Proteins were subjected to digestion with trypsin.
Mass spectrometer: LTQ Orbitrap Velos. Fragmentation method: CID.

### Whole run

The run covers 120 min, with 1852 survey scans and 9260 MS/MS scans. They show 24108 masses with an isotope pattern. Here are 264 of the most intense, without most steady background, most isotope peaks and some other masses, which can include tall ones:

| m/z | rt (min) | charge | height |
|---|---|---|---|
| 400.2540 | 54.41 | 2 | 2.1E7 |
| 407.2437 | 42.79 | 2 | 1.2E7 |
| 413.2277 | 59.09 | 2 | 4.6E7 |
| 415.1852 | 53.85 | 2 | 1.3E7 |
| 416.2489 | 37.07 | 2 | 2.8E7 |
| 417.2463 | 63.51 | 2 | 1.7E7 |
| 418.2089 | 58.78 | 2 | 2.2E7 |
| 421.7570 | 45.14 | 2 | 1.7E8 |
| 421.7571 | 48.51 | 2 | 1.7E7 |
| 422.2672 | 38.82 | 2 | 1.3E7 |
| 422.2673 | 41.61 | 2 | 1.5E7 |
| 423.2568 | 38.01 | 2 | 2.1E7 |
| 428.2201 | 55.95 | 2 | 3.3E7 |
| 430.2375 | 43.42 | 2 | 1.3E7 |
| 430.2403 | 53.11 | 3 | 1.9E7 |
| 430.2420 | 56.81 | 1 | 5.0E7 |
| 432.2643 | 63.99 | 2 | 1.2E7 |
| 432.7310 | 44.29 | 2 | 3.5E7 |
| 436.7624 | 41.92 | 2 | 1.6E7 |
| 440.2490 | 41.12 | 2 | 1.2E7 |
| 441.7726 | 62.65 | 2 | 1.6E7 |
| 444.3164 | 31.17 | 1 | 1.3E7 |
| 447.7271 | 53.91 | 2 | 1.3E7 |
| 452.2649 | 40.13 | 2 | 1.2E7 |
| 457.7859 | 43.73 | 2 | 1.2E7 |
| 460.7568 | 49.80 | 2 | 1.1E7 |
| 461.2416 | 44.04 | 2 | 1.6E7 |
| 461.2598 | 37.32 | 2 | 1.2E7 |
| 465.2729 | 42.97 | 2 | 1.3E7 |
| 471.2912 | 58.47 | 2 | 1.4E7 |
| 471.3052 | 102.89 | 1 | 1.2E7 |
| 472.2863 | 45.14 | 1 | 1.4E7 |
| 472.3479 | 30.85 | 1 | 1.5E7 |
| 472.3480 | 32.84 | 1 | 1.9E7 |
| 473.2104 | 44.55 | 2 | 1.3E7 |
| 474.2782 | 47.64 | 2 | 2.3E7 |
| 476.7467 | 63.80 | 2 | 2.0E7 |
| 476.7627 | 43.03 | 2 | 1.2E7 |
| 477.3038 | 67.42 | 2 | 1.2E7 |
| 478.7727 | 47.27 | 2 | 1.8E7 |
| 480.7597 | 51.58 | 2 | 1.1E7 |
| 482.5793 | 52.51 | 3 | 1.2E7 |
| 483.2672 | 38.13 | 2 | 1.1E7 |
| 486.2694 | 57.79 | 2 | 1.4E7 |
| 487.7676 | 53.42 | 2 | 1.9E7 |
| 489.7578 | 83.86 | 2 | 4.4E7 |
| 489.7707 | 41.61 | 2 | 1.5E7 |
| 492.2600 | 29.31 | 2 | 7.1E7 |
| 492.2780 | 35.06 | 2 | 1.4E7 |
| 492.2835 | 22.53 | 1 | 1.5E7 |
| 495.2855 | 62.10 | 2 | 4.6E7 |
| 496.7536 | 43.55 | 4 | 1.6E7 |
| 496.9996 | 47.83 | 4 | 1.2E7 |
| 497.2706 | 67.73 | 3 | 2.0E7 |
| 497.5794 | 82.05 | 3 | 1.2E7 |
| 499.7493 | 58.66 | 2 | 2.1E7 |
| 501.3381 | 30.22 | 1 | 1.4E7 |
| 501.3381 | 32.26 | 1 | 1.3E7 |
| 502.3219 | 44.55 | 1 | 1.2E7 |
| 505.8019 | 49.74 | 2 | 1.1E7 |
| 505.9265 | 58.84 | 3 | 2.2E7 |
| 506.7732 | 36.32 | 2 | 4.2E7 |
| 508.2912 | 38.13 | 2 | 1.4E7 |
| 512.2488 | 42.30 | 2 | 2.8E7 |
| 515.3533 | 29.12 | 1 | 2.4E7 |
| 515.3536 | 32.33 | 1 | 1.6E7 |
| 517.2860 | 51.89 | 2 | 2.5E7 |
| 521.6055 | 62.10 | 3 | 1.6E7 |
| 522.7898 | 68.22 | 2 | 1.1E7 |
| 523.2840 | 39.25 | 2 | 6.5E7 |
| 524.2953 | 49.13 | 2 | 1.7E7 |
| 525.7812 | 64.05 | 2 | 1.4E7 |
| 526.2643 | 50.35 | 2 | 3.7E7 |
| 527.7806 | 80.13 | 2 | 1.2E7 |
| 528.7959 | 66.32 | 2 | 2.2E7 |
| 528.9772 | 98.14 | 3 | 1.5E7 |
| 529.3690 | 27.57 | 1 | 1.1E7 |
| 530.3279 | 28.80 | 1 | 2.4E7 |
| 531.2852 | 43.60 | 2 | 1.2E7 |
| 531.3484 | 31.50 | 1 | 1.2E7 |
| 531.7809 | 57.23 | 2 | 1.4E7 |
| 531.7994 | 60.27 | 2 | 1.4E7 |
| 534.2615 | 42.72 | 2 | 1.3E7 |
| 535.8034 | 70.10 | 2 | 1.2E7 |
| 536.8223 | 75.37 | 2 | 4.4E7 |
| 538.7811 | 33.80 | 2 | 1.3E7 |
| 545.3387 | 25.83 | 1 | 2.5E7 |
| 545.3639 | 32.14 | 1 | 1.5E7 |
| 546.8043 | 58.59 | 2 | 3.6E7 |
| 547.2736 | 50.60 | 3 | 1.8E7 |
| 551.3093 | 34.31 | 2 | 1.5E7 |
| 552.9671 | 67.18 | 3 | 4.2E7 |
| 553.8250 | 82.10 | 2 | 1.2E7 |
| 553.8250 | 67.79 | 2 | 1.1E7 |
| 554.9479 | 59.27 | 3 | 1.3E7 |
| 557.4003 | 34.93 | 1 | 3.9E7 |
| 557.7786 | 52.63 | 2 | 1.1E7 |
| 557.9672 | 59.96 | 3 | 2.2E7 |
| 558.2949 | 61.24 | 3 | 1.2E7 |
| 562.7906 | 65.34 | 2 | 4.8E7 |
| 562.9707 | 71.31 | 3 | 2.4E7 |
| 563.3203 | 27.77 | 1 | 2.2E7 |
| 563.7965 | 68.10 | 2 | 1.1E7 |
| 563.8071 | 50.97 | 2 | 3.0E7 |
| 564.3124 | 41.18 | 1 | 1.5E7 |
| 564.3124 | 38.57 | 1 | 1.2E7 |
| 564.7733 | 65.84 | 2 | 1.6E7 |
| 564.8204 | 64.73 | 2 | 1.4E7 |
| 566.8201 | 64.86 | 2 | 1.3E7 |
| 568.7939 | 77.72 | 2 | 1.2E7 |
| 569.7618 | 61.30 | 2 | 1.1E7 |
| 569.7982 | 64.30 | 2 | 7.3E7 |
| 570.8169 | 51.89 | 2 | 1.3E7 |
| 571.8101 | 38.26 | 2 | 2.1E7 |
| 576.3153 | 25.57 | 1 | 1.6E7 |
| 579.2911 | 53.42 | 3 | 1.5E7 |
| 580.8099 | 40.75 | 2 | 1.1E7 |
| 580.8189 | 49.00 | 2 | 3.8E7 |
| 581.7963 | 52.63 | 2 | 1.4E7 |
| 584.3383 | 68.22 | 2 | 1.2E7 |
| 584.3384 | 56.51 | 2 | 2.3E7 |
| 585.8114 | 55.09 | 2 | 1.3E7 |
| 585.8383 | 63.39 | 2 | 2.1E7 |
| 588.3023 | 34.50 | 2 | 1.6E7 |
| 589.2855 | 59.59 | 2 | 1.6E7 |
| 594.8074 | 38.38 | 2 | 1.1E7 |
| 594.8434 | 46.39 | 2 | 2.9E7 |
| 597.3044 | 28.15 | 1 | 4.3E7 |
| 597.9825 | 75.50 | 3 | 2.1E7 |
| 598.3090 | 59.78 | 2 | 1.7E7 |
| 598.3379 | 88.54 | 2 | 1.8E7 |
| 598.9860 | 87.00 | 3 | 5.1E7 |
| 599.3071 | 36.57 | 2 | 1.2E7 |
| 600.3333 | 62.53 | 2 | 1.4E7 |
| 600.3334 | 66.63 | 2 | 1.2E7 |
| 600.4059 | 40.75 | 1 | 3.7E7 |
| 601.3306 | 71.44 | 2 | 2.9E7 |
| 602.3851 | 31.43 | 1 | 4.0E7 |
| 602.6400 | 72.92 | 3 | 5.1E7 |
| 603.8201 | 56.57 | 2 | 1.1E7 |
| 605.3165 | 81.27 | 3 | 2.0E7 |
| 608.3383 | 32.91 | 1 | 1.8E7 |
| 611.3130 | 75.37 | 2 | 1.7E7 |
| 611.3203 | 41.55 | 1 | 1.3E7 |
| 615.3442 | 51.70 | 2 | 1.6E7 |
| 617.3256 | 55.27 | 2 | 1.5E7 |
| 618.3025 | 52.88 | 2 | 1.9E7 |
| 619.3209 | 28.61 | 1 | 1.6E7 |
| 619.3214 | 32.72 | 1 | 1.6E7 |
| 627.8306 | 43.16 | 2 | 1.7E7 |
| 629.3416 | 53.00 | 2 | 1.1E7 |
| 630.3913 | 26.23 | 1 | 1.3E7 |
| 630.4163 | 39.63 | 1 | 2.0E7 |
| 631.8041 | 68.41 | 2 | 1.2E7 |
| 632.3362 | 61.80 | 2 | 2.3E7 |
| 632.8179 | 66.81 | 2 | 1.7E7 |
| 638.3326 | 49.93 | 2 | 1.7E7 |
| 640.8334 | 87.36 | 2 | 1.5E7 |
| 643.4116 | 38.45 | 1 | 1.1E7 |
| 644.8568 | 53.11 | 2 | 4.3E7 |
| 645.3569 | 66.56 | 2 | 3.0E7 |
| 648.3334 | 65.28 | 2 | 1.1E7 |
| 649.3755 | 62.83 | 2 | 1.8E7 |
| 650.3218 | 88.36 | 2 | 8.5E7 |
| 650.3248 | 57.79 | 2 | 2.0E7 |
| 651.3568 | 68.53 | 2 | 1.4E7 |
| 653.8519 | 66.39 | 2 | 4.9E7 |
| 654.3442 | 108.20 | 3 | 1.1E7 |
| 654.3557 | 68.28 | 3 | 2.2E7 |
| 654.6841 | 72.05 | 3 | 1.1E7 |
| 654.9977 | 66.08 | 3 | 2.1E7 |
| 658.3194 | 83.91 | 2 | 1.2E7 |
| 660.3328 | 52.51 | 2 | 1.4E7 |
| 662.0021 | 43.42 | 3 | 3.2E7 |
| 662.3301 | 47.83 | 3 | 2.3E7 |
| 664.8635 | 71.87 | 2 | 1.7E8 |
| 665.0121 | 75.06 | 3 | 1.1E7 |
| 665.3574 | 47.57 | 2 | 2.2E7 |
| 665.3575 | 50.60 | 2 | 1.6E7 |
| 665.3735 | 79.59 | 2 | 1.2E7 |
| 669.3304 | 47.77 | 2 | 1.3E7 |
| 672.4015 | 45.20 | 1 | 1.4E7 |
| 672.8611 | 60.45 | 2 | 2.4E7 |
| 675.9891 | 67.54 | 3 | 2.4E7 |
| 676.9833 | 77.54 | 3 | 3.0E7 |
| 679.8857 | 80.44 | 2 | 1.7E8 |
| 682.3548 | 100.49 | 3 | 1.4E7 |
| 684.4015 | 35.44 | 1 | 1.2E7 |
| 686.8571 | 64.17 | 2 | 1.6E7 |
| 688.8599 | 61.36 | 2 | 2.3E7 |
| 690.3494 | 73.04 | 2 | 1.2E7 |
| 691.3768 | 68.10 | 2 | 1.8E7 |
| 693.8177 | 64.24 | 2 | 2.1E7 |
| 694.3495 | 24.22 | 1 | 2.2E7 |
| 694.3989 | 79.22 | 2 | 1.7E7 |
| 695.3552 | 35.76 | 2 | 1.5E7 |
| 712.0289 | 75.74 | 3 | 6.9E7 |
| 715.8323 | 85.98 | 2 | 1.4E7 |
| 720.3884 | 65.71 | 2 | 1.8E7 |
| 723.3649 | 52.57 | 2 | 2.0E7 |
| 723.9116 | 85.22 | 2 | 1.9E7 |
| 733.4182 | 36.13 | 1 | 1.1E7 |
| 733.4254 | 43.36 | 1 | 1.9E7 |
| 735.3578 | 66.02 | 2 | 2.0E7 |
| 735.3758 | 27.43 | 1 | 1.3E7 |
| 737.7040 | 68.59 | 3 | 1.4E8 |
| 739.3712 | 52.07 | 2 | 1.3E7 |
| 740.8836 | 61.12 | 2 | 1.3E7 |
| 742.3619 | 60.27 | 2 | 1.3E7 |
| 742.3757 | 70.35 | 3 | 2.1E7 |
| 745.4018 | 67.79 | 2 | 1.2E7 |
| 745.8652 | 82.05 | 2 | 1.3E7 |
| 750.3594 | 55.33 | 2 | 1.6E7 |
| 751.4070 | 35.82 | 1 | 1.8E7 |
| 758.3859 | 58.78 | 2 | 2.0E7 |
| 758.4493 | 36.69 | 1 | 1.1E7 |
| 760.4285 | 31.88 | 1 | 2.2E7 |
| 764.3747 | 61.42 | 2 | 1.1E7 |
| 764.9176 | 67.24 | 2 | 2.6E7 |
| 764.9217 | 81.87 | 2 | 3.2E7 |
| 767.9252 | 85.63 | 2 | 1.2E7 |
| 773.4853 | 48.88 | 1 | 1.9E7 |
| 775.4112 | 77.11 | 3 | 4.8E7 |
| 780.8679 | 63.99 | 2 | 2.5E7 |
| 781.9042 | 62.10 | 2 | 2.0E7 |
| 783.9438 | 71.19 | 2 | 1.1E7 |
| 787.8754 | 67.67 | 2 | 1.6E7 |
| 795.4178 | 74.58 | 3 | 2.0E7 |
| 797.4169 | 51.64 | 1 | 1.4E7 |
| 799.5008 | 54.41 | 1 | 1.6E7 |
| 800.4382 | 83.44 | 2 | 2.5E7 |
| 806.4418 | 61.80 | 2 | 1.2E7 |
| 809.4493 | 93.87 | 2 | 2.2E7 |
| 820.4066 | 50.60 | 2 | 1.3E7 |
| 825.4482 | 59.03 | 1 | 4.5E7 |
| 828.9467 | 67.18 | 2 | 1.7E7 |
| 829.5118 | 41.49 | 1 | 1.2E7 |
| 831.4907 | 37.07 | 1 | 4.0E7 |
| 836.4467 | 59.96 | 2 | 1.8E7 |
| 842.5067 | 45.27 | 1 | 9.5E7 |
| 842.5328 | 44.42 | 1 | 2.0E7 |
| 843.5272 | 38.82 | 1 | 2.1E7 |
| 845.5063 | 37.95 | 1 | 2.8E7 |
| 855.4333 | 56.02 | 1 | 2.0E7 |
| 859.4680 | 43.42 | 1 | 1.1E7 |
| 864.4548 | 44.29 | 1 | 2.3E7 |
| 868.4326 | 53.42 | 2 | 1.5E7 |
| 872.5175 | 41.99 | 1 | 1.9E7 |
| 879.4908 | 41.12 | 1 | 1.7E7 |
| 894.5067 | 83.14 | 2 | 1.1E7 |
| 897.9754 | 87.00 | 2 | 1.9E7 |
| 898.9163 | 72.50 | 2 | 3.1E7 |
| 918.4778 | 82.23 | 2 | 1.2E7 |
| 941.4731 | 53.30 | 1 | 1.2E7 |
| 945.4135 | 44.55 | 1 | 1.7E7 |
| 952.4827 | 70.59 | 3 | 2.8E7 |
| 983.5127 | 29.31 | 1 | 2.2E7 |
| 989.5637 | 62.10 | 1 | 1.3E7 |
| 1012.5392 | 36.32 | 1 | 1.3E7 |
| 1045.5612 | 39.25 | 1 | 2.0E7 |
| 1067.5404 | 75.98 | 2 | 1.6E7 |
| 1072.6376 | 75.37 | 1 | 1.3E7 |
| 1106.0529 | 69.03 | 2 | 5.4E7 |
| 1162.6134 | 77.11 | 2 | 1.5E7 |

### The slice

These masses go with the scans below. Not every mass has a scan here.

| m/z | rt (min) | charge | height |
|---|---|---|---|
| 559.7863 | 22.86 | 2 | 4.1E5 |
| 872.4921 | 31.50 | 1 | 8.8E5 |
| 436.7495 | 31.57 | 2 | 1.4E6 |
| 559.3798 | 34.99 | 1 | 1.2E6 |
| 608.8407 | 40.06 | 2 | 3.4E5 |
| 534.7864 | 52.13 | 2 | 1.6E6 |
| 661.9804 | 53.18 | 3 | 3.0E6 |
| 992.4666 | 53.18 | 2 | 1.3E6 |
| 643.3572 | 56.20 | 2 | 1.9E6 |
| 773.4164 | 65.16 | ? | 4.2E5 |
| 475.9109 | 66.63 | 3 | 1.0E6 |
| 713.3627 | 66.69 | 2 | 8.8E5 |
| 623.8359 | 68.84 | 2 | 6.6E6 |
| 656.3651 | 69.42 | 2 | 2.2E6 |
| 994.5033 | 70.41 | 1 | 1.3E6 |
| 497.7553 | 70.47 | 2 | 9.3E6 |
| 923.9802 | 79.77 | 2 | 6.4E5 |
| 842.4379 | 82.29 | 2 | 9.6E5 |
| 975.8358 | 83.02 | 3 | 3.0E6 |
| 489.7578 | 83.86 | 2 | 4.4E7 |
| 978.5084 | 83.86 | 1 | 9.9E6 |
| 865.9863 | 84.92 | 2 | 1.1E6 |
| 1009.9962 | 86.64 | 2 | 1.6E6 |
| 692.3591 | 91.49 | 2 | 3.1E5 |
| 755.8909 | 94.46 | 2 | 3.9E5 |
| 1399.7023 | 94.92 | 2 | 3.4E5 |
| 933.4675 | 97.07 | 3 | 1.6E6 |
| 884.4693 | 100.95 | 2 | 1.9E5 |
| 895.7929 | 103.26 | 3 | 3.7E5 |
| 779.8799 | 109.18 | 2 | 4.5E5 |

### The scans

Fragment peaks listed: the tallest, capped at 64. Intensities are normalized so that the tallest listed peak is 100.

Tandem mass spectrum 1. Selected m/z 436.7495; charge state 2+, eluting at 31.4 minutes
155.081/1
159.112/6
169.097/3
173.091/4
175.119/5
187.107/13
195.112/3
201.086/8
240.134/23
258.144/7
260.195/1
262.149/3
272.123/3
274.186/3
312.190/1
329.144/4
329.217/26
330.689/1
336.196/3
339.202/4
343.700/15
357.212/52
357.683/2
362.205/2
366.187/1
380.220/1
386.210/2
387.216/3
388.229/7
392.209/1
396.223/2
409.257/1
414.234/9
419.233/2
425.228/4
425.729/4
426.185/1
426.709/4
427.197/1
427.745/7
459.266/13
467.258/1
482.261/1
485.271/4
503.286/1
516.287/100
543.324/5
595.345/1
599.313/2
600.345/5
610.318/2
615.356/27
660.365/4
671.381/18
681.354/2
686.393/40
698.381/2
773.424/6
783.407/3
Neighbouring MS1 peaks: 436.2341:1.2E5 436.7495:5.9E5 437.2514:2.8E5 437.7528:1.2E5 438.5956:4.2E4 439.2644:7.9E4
Fragment matches: 175.12 (y1 +R), 274.19 (y2 +V), 388.23 (y3 +N), 459.27 (y4 +A), 516.29 (y5 +G), 615.36 (y6 +V), 686.39 (y7 +A), 343.70 (y7 2+), 773.42 (y8 +S), 387.22 (y8 2+), 187.11 (b2 +VS), 258.14 (b3 +A), 357.21 (b4 +V), 414.23 (b5 +G), 485.27 (b6 +A), 599.31 (b7 +N), 698.38 (b8 +V), 169.10 (b2-H2O), 240.13 (b3-H2O), 339.20 (b4-H2O), 396.22 (b5-H2O), 467.26 (b6-H2O), 681.35 (b8-NH3), 159.11 (a2), 329.22 (a4), 427.75 (p-H2O 2+)
Rank 1: VSAVGANVR
Probability correct: 99%
Alternatives: none found

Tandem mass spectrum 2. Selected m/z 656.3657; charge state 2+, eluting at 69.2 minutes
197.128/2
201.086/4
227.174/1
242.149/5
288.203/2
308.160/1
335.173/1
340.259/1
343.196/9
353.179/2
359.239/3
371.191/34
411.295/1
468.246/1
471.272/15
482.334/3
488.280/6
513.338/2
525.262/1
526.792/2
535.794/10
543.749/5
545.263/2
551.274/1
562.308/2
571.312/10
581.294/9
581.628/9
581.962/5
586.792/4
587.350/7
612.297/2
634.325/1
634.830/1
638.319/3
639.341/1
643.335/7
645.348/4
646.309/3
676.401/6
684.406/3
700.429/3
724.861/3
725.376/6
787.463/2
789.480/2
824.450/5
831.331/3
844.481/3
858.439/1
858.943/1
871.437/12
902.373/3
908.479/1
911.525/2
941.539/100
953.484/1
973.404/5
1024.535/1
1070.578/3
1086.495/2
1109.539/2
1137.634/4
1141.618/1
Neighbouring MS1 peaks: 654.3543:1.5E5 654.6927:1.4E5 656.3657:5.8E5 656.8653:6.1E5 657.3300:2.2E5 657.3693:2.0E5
Fragment matches: 288.20 (y2 +IR), 359.24 (y3 +A), 488.28 (y4 +E), 587.35 (y5 +V), 700.43 (y6 +L), 787.46 (y7 +S), 844.48 (y8 +G), 941.54 (y9 +P), 471.27 (y9 2+), 1070.58 (y10 +Q(deam)), 535.79 (y10 2+), 1141.62 (y11 +A), 571.31 (y11 2+), 242.15 (b3 +GLA), 371.19 (b4 +Q(deam)), 468.25 (b5 +P), 525.26 (b6 +G), 612.30 (b7 +S), 725.38 (b8 +L), 824.45 (b9 +V), 953.48 (b10 +E), 1024.54 (b11 +A), 526.79 (y10-H2O 2+), 562.31 (y11-H2O 2+), 353.18 (b4-H2O), 343.20 (a4), 201.09 (int. AQ(deam))
Rank 1: GLAQ(deam)PGSLVEAIR
Probability correct: 99%
Alternatives: none found

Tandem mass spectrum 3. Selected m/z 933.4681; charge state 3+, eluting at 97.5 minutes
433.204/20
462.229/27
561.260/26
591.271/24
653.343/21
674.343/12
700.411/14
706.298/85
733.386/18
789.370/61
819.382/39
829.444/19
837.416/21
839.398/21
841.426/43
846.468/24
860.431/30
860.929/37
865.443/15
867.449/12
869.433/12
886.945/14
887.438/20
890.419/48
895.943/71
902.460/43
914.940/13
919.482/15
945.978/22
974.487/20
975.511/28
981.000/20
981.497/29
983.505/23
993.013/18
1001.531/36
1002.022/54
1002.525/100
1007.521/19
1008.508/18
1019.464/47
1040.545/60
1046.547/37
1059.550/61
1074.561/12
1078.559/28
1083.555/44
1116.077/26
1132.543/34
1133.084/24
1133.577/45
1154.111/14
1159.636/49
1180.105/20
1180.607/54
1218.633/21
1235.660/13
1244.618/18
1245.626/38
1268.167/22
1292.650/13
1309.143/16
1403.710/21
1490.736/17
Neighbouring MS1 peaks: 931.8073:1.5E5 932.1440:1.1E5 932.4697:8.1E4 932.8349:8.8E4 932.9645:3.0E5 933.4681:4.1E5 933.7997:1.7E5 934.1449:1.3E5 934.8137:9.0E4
Fragment matches: 974.49 (y9), 860.43 (y16 2+), 895.94 (y17 2+ +A), 981.00 (y19 2+ +VA), 837.42 (b7), 1007.52 (b9 +VA), 1078.56 (b10 +A), 1490.74 (y14-NH3), 886.95 (y17-H2O 2+), 887.44 (y17-NH3 2+), 860.93 (y16 2+ isotope), 981.50 (y19 2+ isotope)
Rank 1: FEYVQGIVAAPDGTLYVADTGNDLIR with an M+1 precursor
Probability correct: 35%
Alternatives: FEYVQGIVAAPDGTLYVADTGN(deam)DLIR - 10%
A deamidated peptide is hard to tell from a heavier isotope of the unmodified one.

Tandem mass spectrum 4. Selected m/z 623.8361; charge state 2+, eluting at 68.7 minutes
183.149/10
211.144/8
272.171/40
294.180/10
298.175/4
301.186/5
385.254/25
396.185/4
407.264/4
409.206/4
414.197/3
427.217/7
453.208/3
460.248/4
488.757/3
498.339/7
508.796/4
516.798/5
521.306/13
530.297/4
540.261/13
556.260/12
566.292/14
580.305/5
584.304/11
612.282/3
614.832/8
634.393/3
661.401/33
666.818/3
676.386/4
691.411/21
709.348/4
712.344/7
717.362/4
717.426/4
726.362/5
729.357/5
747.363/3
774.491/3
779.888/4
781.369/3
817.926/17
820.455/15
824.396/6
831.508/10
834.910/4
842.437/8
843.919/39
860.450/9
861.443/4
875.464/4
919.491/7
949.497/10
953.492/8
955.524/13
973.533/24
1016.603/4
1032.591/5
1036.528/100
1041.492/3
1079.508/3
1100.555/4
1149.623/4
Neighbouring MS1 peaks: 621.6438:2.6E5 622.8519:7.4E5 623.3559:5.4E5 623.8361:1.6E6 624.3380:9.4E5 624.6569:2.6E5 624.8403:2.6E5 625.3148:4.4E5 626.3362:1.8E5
Fragment matches: 294.18 (y2 +FK), 407.26 (y3 +I), 521.31 (y4 +N), 634.39 (y5 +I), 691.41 (y6 +G), 820.46 (y7 +E), 949.50 (y8 +E), 1036.53 (y9 +S), 1149.62 (y10 +I), 211.14 (b2 +PI), 298.18 (b3 +S), 427.22 (b4 +E), 556.26 (b5 +E), 726.36 (b7 +GI), 953.49 (b9 +NI), 1100.56 (b10 +F), 409.21 (b4-H2O), 183.15 (a2), 614.83 (p-H2O 2+), 414.20 (int. EGIN)
Rank 1: PISEEGINIFK
Probability correct: 99%
Alternatives: none found

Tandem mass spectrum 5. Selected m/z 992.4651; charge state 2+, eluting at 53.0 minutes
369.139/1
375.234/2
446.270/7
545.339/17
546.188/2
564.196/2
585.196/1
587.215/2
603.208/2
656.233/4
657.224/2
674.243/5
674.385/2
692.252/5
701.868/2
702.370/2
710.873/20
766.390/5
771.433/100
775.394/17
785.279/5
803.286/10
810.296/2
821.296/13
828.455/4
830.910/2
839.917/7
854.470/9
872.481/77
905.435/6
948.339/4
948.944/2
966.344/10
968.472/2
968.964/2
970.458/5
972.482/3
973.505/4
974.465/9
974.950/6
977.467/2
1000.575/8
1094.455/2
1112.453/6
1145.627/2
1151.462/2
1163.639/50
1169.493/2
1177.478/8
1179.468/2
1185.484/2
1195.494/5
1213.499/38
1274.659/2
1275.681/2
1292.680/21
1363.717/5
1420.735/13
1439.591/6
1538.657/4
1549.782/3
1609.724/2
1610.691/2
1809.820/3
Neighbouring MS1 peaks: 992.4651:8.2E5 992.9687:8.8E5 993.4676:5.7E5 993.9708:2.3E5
Fragment matches: 375.23 (y3 +SIR), 446.27 (y4 +A), 545.34 (y5 +V), 674.39 (y6 +E), 771.43 (y7 +P), 872.48 (y8 +T), 1000.58 (y9 +K), 1163.64 (y10 +Y), 1292.68 (y11 +E), 1363.72 (y12 +A), 1420.74 (y13 +G), 710.87 (y13 2+), 1549.78 (y14 +E), 775.39 (y14 2+), 839.92 (y15 2+ +E), 905.44 (y16 2+ +M), 948.94 (y17 2+ +S), 564.20 (b5), 692.25 (b7 +GA), 821.30 (b8 +E), 1112.45 (b10 +YK), 1213.50 (b11 +T), 1439.59 (b13 +PE), 1538.66 (b14 +V), 1809.82 (b17 +ASI), 854.47 (y8-H2O), 1145.63 (y10-H2O), 1274.66 (y11-H2O), 701.87 (y13-H2O 2+), 766.39 (y14-H2O 2+), 830.91 (y15-H2O 2+), 546.19 (b5-H2O), 603.21 (b6-H2O), 674.24 (b7-H2O), 803.29 (b8-H2O), 966.34 (b9-H2O), 1195.49 (b11-H2O), 702.37 (y13-H2O 2+ isotope)
Rank 1: SSMEEGAEYKTPEVASIR
Probability correct: 99%
Alternatives: none found

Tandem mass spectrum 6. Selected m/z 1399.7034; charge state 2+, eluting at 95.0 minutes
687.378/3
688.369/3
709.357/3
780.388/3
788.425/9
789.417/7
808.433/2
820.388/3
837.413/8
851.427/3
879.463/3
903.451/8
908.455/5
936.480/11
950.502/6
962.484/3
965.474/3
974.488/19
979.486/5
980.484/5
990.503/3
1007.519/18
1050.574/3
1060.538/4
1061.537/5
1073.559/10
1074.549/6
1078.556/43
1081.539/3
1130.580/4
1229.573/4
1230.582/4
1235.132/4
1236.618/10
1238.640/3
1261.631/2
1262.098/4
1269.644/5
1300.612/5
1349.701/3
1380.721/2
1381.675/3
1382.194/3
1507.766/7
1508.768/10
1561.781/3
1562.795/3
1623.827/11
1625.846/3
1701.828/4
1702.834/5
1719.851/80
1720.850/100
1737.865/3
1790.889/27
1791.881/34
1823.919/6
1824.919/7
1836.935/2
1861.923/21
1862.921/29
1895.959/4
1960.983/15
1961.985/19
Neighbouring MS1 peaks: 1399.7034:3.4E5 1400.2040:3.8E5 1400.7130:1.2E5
Fragment matches: 687.38 (y6), 788.43 (y7 +T), 903.45 (y8 +D), 974.49 (y9 +A), 1073.56 (y10 +V), 1236.62 (y11 +Y), 1349.70 (y12 +L), 1507.77 (y14 +GT), 1719.85 (y16 +PD), 1790.89 (y17 +A), 1861.92 (y18 +A), 1960.98 (y19 +V), 837.41 (b7), 936.48 (b8 +V), 1007.52 (b9 +A), 1078.56 (b10 +A), 1561.78 (b15), 1823.92 (b17 +YV), 1701.83 (y16-H2O), 1702.83 (y16-NH3), 851.43 (y16-H2O 2+), 820.39 (b7-NH3), 1060.54 (b10-H2O), 1061.54 (b10-NH3), 1508.77 (y14 isotope), 1562.80 (b15 isotope), 1720.85 (y16 isotope), 1791.88 (y17 isotope), 1824.92 (b17 isotope), 1862.92 (y18 isotope), 1961.99 (y19 isotope)
Rank 1: FEYVQGIVAAPDGTLYVADTGNDLIR with an M+1 precursor
Probability correct: 90%
Alternatives: none found

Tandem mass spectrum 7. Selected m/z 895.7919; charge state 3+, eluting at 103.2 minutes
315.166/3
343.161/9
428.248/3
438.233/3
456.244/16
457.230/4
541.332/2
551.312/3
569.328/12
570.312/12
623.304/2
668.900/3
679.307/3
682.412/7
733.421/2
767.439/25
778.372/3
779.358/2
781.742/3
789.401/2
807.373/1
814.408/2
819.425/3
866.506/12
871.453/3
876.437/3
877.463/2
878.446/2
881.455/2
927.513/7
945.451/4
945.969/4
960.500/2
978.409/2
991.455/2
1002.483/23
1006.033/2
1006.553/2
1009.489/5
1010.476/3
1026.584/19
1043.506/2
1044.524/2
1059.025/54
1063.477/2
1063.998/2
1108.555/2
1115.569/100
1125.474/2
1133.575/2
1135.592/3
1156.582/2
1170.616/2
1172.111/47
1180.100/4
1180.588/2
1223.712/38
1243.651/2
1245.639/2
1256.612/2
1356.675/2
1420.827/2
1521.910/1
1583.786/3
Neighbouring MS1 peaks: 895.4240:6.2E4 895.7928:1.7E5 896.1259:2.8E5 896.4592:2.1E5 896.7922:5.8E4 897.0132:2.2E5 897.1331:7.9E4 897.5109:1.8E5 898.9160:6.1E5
Fragment matches: 1002.48 (y17 2+), 1059.03 (y18 2+ +I), 1115.57 (y19 2+ +I), 1172.11 (y20 2+ +I), 343.16 (b4), 456.24 (b5 +I), 569.33 (b6 +I), 682.41 (b7 +I), 428.25 (y4-H2O), 438.23 (b5-H2O), 551.31 (b6-H2O), 1009.49 (b10-NH3), 315.17 (a4), 541.33 (a6)
Rank 1: DGGLIIINDDIELLTEEEKEDLAK
Probability correct: 60%
Alternatives: none found

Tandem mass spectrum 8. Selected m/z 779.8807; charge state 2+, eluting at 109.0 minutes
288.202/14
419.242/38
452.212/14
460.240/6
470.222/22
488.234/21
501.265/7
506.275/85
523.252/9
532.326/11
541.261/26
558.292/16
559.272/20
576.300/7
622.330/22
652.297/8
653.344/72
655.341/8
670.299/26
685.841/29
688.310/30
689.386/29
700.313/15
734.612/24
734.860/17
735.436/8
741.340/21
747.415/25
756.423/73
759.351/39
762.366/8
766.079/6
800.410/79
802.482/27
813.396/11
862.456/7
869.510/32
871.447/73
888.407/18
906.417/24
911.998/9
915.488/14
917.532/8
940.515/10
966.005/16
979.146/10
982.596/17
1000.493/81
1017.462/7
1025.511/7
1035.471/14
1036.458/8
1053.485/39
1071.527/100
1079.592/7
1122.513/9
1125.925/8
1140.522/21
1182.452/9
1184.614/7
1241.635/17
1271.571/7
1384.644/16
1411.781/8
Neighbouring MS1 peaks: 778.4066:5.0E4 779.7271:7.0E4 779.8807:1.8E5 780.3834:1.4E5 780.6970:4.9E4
Fragment matches: 288.20 (y2 +IR), 419.24 (y3 +M), 506.28 (y4 +S), 653.34 (y5 +F), 800.41 (y6 +F), 871.45 (y7 +A), 1000.49 (y8 +E), 1071.53 (y9 +A), 1184.61 (y10 +L), 1241.64 (y11 +G), 685.84 (y12 2+ +E), 488.23 (b5), 559.27 (b6 +A), 688.31 (b7 +E), 759.35 (b8 +A), 906.42 (b9 +F), 1053.49 (b10 +F), 1140.52 (b11 +S), 1271.57 (b12 +M), 1384.64 (b13 +I), 470.22 (b5-H2O), 541.26 (b6-H2O), 670.30 (b7-H2O), 741.34 (b8-H2O), 888.41 (b9-H2O), 1035.47 (b10-H2O), 1122.51 (b11-H2O), 460.24 (a5)
Rank 1: TSEGLAEAFFSMIR
Probability correct: 99%
Alternatives: none found

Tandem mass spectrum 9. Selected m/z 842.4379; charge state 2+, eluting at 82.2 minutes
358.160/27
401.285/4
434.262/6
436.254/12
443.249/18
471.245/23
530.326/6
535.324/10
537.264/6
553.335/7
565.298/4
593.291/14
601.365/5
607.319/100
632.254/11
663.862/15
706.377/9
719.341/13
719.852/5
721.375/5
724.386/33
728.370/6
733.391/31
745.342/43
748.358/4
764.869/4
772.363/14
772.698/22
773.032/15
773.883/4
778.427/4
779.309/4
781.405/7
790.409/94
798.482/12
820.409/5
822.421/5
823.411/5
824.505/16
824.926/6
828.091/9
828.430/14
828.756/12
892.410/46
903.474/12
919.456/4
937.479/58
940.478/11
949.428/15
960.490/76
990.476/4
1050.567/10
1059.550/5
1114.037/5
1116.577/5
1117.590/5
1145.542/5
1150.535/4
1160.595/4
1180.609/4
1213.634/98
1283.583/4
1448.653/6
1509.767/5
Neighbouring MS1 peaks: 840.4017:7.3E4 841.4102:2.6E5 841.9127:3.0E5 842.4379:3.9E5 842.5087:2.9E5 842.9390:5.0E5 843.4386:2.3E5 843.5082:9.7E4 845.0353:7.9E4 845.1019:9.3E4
Fragment matches: 401.29 (y3 +ILR), 530.33 (y4 +E), 601.37 (y5 +A), 903.47 (y8 +GNM), 960.49 (y9 +G), 1059.55 (y10 +V), 1116.58 (y11 +G), 1213.63 (y12 +P), 607.32 (y12 2+), 663.86 (y13 2+ +L), 721.38 (y14 2+ +D), 358.16 (b3 +IED), 471.25 (b4 +L), 724.39 (b7 +PGV), 781.41 (b8 +G), 1283.58 (b13), 1509.77 (b15 +IL), 828.43 (y7-H2O), 706.38 (b7-H2O), 820.41 (b9-H2O), 443.25 (a4)
Rank 1: IEDLPGVGGNMAEILR
Probability correct: 99%
Alternatives: none found

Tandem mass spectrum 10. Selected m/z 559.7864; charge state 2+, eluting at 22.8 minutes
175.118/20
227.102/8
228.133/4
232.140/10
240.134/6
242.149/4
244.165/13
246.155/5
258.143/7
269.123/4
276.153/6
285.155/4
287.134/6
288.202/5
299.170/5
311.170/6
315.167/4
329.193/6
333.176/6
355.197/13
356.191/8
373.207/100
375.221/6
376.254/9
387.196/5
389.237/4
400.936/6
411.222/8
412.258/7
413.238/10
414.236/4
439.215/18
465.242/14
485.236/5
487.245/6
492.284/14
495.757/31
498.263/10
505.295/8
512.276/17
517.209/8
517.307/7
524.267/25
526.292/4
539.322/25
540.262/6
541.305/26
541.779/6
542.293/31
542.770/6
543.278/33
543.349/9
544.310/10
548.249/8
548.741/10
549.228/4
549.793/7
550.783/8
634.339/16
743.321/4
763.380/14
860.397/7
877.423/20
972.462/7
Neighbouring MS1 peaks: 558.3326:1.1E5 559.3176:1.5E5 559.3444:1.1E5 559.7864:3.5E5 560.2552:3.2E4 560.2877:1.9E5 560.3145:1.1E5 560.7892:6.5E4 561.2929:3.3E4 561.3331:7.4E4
Fragment matches: 376.25 (y3 +TKK), 505.30 (y4 +E), 634.34 (y5 +E), 763.38 (y6 +E), 877.42 (y7 +N), 439.22 (y7 2+), 495.76 (y8 2+ +L), 524.27 (y9 2+ +G), 242.15 (b3 +AGL), 356.19 (b4 +N), 485.24 (b5 +E), 743.32 (b7 +EE), 972.46 (b9 +TK), 860.40 (y7-NH3), 487.25 (y8-NH3 2+), 550.78 (p-H2O 2+), 285.16 (int. GLN)
Rank 1: AGLNEEETKK
Probability correct: 99%
Alternatives: none found

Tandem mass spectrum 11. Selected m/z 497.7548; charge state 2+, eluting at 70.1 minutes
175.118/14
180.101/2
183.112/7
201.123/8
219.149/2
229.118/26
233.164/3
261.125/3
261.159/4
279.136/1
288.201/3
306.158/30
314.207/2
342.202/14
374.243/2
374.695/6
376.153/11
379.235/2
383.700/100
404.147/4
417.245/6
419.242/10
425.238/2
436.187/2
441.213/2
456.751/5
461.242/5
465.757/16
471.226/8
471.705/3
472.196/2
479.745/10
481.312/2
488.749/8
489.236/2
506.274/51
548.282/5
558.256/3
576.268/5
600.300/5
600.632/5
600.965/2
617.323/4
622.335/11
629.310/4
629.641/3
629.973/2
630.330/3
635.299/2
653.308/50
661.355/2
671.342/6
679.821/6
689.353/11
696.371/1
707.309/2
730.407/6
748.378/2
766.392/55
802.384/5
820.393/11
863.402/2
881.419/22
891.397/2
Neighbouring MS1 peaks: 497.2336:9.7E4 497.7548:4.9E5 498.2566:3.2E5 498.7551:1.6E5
Fragment matches: 175.12 (y1 +R), 306.16 (y2 +M), 419.24 (y3 +L), 506.27 (y4 +S), 653.31 (y5 +M(ox)), 766.39 (y6 +I), 383.70 (y6 2+), 881.42 (y7 +D), 441.21 (y7 2+), 229.12 (b2 +ID), 342.20 (b3 +I), 489.24 (b4 +M(ox)), 576.27 (b5 +S), 689.35 (b6 +L), 820.39 (b7 +M), 635.30 (y5-H2O), 748.38 (y6-H2O), 374.70 (y6-H2O 2+), 863.40 (y7-H2O), 425.24 (b4-CH4SO), 471.23 (b4-H2O), 558.26 (b5-H2O), 671.34 (b6-H2O), 802.38 (b7-H2O), 201.12 (a2), 314.21 (a3), 461.24 (a4), 661.36 (a6), 465.76 (p-CH4SO 2+), 488.75 (p-H2O 2+), 261.13 (int. IM(ox)), 376.15 (int. DIM(ox))
Rank 1: IDIM(ox)SLMR
Probability correct: 99%
Alternatives: none found

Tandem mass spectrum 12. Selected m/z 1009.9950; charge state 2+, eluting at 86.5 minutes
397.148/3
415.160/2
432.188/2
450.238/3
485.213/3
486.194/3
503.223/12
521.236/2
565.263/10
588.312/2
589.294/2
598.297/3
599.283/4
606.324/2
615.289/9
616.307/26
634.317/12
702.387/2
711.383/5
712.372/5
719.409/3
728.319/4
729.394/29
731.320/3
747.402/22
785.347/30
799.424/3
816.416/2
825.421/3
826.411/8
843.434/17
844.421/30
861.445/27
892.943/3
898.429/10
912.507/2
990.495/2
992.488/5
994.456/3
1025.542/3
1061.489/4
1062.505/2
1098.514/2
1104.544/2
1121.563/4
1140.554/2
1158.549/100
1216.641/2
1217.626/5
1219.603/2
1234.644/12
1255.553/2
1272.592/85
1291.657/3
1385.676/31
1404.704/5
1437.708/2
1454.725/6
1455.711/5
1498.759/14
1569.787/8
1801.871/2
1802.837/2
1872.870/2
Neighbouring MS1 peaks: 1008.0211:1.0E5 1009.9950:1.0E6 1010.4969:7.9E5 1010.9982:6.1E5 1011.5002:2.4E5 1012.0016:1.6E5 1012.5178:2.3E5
Fragment matches: 450.24 (y4), 565.26 (y5 +D), 728.32 (y6 +Y), 785.35 (y7 +G), 898.43 (y8 +L), 1061.49 (y9 +Y), 1158.55 (y10 +P), 1272.59 (y11 +N), 1385.68 (y12 +L), 1498.76 (y13 +L), 892.94 (y17 2+), 521.24 (b6), 634.32 (b7 +L), 747.40 (b8 +L), 861.45 (b9 +N), 1121.56 (b11 +PY), 1234.64 (b12 +L), 1291.66 (b13 +G), 1454.73 (b14 +Y), 1872.87 (b18), 1255.55 (y11-NH3), 432.19 (b5-H2O), 503.22 (b6-H2O), 616.31 (b7-H2O), 729.39 (b8-H2O), 843.43 (b9-H2O), 844.42 (b9-NH3), 1104.54 (b11-NH3), 1216.64 (b12-H2O), 1217.63 (b12-NH3), 1437.71 (b14-NH3), 606.32 (a7), 719.41 (a8)
Rank 1: SFGSAALLNPYLGYDTMAK
Probability correct: 99%
Alternatives: none found

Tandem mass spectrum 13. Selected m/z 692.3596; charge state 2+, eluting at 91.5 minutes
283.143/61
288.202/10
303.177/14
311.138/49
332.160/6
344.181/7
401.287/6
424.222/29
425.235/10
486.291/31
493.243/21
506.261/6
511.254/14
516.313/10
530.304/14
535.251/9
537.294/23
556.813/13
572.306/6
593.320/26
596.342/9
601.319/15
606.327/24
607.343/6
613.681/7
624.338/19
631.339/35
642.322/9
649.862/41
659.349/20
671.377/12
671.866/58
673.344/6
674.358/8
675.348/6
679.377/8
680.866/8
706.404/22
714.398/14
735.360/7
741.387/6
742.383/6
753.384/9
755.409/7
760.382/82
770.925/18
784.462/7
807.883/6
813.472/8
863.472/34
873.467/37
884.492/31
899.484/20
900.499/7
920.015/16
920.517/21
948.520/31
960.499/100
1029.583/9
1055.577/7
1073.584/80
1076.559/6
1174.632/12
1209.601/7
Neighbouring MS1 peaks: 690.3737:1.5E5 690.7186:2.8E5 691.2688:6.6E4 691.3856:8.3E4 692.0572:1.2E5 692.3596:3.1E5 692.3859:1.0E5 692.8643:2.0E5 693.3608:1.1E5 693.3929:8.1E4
Fragment matches: 288.20 (y2 +LR), 401.29 (y3 +L), 516.31 (y4 +D), 631.34 (y5 +D), 760.38 (y6 +E), 873.47 (y7 +L), 960.50 (y8 +S), 1073.58 (y9 +L), 537.29 (y9 2+), 311.14 (b2 +FY), 424.22 (b3 +L), 511.25 (b4 +S), 624.34 (b5 +L), 753.38 (b6 +E), 1209.60 (b10), 1055.58 (y9-H2O), 493.24 (b4-H2O), 606.33 (b5-H2O), 283.14 (a2), 596.34 (a5)
Rank 1: FYLSLEDDLLR
Probability correct: 99%
Alternatives: none found

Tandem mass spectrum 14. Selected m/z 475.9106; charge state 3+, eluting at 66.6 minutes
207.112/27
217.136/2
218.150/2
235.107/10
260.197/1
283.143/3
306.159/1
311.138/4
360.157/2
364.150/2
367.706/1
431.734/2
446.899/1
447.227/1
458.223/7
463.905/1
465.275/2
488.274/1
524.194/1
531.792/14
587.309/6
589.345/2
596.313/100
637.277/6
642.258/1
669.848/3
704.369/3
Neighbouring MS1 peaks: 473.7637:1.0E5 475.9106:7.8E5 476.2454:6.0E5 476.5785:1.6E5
Fragment matches: 431.73 (y7 2+), 488.27 (y8 2+ +L), 531.79 (y9 2+ +S), 596.31 (y10 2+ +E), 669.85 (y11 2+ +F), 446.90 (y11 3+), 235.11 (b2 +SF), 364.15 (b3 +E), 587.31 (y10-H2O 2+), 207.11 (a2)
Rank 1: SFESLIESTERK
Probability correct: 90%
Alternatives: none found

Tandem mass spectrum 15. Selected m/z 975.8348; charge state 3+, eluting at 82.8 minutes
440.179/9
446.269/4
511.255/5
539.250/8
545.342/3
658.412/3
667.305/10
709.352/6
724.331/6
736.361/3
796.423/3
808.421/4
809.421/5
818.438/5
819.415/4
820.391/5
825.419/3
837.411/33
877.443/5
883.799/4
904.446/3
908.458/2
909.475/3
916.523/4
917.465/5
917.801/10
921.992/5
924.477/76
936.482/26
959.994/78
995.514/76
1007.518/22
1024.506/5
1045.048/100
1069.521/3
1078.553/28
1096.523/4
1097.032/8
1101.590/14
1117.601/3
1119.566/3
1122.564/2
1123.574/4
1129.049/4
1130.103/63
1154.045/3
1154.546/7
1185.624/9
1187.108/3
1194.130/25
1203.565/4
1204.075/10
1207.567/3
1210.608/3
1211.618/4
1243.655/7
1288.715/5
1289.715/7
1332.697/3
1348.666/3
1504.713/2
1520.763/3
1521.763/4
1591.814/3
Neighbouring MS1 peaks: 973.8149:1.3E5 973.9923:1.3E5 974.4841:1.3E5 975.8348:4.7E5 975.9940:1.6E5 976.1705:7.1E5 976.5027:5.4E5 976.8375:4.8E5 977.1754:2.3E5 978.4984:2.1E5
Fragment matches: 916.52 (y8), 818.44 (y15 2+), 924.48 (y17 2+ +PD), 959.99 (y18 2+ +A), 995.51 (y19 2+ +A), 1045.05 (y20 2+ +V), 1101.59 (y21 2+ +I), 1130.10 (y22 2+ +G), 1194.13 (y23 2+ +Q), 1243.66 (y24 2+ +V), 883.80 (y25 3+ +Y), 440.18 (b3 +FEY), 539.25 (b4 +V), 667.31 (b5 +Q), 724.33 (b6 +G), 837.41 (b7 +I), 936.48 (b8 +V), 1007.52 (b9 +A), 1078.55 (b10 +A), 1185.62 (y23-NH3 2+), 820.39 (b7-NH3), 511.26 (a4), 809.42 (a7)
Rank 1: FEYVQGIVAAPDGTLYVADTGNDLIRK
Probability correct: 90%
Alternatives: none found

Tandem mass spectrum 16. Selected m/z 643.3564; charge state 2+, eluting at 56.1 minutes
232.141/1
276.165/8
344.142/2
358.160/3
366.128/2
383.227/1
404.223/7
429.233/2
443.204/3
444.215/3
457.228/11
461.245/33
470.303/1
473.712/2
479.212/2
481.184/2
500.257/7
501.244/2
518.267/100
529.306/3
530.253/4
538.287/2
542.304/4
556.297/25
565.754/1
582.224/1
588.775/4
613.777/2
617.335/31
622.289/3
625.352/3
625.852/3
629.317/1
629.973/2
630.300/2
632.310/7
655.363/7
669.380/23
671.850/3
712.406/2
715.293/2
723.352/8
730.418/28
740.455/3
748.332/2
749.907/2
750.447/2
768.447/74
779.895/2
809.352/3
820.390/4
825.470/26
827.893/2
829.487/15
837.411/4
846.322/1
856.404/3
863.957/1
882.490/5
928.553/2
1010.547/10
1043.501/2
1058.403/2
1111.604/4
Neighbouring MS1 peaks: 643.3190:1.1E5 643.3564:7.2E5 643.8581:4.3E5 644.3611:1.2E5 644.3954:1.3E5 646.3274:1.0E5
Fragment matches: 276.17 (y2 +TR), 404.22 (y3 +Q), 461.25 (y4 +G), 518.27 (y5 +G), 617.34 (y6 +V), 730.42 (y7 +L), 829.49 (y8 +V), 928.55 (y9 +V), 529.31 (y10 2+ +E), 358.16 (b3 +IDE), 457.23 (b4 +V), 556.30 (b5 +V), 669.38 (b6 +L), 768.45 (b7 +V), 825.47 (b8 +G), 882.49 (b9 +G), 1010.55 (b10 +Q), 1111.60 (b11 +T), 444.22 (y4-NH3), 500.26 (y5-H2O), 501.24 (y5-NH3), 712.41 (y7-H2O), 538.29 (b5-H2O), 429.23 (a4), 740.46 (a7), 344.14 (int. DEV)
Rank 1: IDEVVLVGGQTR
Probability correct: 99%
Alternatives: none found

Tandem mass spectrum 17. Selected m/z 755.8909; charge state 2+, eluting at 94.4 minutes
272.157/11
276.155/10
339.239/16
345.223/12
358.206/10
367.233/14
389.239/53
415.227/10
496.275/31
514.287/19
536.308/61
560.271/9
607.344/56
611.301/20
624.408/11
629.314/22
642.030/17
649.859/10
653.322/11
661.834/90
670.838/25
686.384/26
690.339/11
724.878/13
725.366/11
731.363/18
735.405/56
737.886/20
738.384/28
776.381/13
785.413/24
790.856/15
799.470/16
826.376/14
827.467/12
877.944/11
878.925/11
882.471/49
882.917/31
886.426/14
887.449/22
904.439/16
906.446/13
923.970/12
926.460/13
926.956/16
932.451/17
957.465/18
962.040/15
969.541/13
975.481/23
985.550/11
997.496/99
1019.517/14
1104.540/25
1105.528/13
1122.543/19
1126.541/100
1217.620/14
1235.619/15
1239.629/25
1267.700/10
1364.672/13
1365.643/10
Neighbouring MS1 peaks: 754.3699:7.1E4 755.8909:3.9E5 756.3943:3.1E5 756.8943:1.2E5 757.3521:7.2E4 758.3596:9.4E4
Fragment matches: 276.16 (y2 +EK), 389.24 (y3 +L), 536.31 (y4 +F), 607.34 (y5 +A), 735.41 (y6 +Q), 882.47 (y7 +F), 997.50 (y8 +D), 1126.54 (y9 +E), 1239.63 (y10 +L), 670.84 (y11 2+ +T), 272.16 (b3 +LGT), 514.29 (b5 +LE), 629.31 (b6 +D), 776.38 (b7 +F), 904.44 (b8 +Q), 975.48 (b9 +A), 1122.54 (b10 +F), 1235.62 (b11 +L), 1364.67 (b12 +E), 661.83 (y11-H2O 2+), 690.34 (y12-H2O 2+), 367.23 (b4-H2O), 496.28 (b5-H2O), 611.30 (b6-H2O), 886.43 (b8-H2O), 957.47 (b9-H2O), 1104.54 (b10-H2O), 1105.53 (b10-NH3), 1217.62 (b11-H2O)
Rank 1: LGTLEDFQAFLEK
Probability correct: 98%
Alternatives: none found

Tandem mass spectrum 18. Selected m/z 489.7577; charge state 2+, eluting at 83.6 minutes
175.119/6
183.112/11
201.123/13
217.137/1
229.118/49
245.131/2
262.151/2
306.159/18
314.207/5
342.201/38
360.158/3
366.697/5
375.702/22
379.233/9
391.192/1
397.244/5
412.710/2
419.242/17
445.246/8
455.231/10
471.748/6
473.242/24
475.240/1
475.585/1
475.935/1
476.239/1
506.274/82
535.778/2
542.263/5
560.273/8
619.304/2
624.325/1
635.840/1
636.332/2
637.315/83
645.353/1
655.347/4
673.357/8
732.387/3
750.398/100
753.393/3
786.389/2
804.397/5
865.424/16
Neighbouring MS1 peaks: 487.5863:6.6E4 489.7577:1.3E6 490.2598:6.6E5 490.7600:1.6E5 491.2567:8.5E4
Against scan 11, this peptide measures about 15.99 Da lighter. The peaks in common include that scan's b2, b3, y1, y2, y3 and y4. Moved by the same mass: scan 11's b4 to 473.24, b5 to 560.27, b6 to 673.36, b7 to 804.40, y5 to 637.32.
Fragment matches: 175.12 (y1 +R), 306.16 (y2 +M), 419.24 (y3 +L), 506.27 (y4 +S), 637.32 (y5 +M), 750.40 (y6 +I), 375.70 (y6 2+), 865.42 (y7 +D), 229.12 (b2 +ID), 342.20 (b3 +I), 473.24 (b4 +M), 560.27 (b5 +S), 673.36 (b6 +L), 804.40 (b7 +M), 619.30 (y5-H2O), 732.39 (y6-H2O), 366.70 (y6-H2O 2+), 455.23 (b4-H2O), 542.26 (b5-H2O), 655.35 (b6-H2O), 786.39 (b7-H2O), 201.12 (a2), 314.21 (a3), 445.25 (a4), 217.14 (int. IM-CO), 245.13 (int. IM), 360.16 (int. DIM)
Rank 1: IDIMSLMR
Probability correct: 99%
Alternatives: none found

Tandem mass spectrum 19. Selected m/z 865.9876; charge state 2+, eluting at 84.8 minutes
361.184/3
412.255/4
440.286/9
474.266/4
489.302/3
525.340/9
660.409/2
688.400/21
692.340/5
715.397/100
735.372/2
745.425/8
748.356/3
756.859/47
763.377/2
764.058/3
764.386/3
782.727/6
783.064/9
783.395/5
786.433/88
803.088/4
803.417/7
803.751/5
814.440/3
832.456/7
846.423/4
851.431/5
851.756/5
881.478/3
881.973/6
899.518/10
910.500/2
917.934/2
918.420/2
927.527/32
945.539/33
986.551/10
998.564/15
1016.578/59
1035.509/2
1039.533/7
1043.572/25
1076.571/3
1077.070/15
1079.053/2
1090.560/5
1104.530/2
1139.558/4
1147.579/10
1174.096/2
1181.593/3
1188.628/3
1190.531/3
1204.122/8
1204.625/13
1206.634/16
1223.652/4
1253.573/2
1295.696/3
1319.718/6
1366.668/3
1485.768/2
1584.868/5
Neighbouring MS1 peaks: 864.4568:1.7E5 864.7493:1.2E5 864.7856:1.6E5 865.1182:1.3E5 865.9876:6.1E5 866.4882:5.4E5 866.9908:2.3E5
Fragment matches: 489.30 (y5), 715.40 (y7 +PE), 786.43 (y8 +A), 899.52 (y9 +L), 986.55 (y10 +S), 1043.57 (y11 +G), 1206.63 (y12 +Y), 1319.72 (y13 +L), 412.26 (b5), 525.34 (b6 +L), 688.40 (b7 +Y), 745.43 (b8 +G), 832.46 (b9 +S), 945.54 (b10 +L), 1016.58 (b11 +A), 1584.87 (b17), 1188.63 (y12-H2O), 814.44 (b9-H2O), 927.53 (b10-H2O), 998.56 (b11-H2O), 660.41 (a7)
Rank 1: GGLAILYGSLAPEGSVVK
Probability correct: 99%
Alternatives: none found

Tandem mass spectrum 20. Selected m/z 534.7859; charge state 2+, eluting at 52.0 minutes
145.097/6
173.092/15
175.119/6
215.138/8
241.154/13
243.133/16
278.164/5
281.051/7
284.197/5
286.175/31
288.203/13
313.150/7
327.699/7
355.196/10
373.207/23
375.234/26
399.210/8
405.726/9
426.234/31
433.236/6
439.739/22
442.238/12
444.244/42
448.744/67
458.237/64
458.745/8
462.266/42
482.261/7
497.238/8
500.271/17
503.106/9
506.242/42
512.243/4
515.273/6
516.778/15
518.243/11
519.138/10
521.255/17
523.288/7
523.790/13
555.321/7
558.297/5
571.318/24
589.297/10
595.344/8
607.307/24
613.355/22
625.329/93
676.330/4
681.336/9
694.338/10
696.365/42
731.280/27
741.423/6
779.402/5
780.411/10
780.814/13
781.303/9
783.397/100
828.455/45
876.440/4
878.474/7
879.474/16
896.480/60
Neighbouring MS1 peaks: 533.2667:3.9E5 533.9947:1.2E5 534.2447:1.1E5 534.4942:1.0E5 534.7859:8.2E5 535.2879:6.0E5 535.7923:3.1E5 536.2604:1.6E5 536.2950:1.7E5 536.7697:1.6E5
Fragment matches: 175.12 (y1 +R), 288.20 (y2 +I), 375.23 (y3 +S), 462.27 (y4 +S), 625.33 (y5 +Y), 696.37 (y6 +A), 783.40 (y7 +S), 896.48 (y8 +L), 448.74 (y8 2+), 173.09 (b2 +TA), 286.18 (b3 +L), 373.21 (b4 +S), 444.24 (b5 +A), 607.31 (b6 +Y), 694.34 (b7 +S), 878.47 (y8-H2O), 439.74 (y8-H2O 2+), 355.20 (b4-H2O), 426.23 (b5-H2O), 589.30 (b6-H2O), 676.33 (b7-H2O), 876.44 (b9-H2O), 145.10 (a2)
Rank 1: TALSAYSSIR
Probability correct: 99%
Alternatives: none found

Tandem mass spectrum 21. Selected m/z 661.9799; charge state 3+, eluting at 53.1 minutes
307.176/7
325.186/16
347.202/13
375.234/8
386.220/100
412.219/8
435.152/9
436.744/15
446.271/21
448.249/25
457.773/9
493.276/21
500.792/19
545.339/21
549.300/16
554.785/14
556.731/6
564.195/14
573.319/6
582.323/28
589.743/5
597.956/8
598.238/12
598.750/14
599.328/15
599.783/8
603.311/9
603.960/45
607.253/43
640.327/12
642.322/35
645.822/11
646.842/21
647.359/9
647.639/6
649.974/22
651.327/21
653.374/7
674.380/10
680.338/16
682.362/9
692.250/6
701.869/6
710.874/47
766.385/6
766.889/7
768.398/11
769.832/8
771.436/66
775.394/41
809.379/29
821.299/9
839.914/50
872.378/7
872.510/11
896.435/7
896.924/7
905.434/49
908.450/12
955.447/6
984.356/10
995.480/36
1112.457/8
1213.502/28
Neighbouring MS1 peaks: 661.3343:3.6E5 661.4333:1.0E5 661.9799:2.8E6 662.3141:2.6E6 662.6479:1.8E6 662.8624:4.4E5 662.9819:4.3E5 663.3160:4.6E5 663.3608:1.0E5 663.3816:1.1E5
The same neutral mass as scan 5, at another charge and at about the same time. The peaks in common include that scan's y4, y5, y6, y7, y13 2+, y14 2+, y15 2+ and y16 2+.
Fragment matches: 375.23 (y3 +SIR), 446.27 (y4 +A), 545.34 (y5 +V), 674.38 (y6 +E), 771.44 (y7 +P), 386.22 (y7 2+), 436.74 (y8 2+ +T), 500.79 (y9 2+ +K), 582.32 (y10 2+ +Y), 646.84 (y11 2+ +E), 682.36 (y12 2+ +A), 710.87 (y13 2+ +G), 775.39 (y14 2+ +E), 839.91 (y15 2+ +E), 905.43 (y16 2+ +M), 603.96 (y16 3+), 435.15 (b4), 564.20 (b5 +E), 692.25 (b7 +GA), 821.30 (b8 +E), 984.36 (b9 +Y), 1112.46 (b10 +K), 556.73 (b10 2+), 1213.50 (b11 +T), 607.25 (b11 2+), 769.83 (b14 2+ +PEV), 573.32 (y10-H2O 2+), 701.87 (y13-H2O 2+), 766.39 (y14-H2O 2+), 896.44 (y16-H2O 2+), 896.92 (y16-NH3 2+), 766.89 (y14-H2O 2+ isotope)
Rank 1: SSMEEGAEYKTPEVASIR
Probability correct: 99%
Alternatives: none found

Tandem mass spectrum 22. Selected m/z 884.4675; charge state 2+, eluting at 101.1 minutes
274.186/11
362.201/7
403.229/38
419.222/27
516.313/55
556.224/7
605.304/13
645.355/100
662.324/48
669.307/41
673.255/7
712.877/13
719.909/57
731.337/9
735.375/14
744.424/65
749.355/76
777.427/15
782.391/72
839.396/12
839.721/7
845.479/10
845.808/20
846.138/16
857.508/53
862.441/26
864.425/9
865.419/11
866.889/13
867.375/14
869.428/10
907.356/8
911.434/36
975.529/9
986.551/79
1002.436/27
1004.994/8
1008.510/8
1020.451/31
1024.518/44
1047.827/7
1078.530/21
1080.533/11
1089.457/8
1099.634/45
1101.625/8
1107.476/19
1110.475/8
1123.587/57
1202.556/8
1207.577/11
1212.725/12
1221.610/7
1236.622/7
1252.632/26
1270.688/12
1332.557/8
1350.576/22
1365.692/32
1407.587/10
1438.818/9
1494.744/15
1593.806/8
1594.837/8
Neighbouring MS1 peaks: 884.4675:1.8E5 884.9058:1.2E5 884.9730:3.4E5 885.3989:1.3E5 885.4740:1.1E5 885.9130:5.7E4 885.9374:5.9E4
Fragment matches: -
Rank 1: unknown

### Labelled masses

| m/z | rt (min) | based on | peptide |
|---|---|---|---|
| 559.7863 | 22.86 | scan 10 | AGLNEEETKK |
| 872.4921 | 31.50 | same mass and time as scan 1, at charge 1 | VSAVGANVR |
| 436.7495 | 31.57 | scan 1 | VSAVGANVR |
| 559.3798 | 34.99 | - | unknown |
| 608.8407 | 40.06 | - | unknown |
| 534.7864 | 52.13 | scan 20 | TALSAYSSIR |
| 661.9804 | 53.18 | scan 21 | SSMEEGAEYKTPEVASIR |
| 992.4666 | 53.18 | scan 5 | SSMEEGAEYKTPEVASIR |
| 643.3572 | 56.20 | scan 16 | IDEVVLVGGQTR |
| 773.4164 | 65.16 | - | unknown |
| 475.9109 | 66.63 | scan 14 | SFESLIESTERK |
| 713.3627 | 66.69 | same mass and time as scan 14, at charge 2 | SFESLIESTERK |
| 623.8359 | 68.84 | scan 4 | PISEEGINIFK |
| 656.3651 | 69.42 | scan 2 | GLAQ(deam)PGSLVEAIR |
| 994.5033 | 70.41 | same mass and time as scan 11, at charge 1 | IDIM(ox)SLMR |
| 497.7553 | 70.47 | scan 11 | IDIM(ox)SLMR |
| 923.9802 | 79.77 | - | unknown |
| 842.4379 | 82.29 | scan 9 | IEDLPGVGGNMAEILR |
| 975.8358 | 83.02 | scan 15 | FEYVQGIVAAPDGTLYVADTGNDLIRK |
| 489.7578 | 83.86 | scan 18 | IDIMSLMR |
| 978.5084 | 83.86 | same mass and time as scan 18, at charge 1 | IDIMSLMR |
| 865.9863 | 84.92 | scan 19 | GGLAILYGSLAPEGSVVK |
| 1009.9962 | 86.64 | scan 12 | SFGSAALLNPYLGYDTMAK |
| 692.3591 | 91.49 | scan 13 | FYLSLEDDLLR |
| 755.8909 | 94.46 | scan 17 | LGTLEDFQAFLEK |
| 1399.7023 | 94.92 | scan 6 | FEYVQGIVAAPDGTLYVADTGNDLIR with an M+1 precursor |
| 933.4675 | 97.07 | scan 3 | FEYVQGIVAAPDGTLYVADTGNDLIR with an M+1 precursor (only a guess) |
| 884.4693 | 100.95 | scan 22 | unknown |
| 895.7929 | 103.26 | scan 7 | DGGLIIINDDIELLTEEEKEDLAK (uncertain) |
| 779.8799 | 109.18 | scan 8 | TSEGLAEAFFSMIR |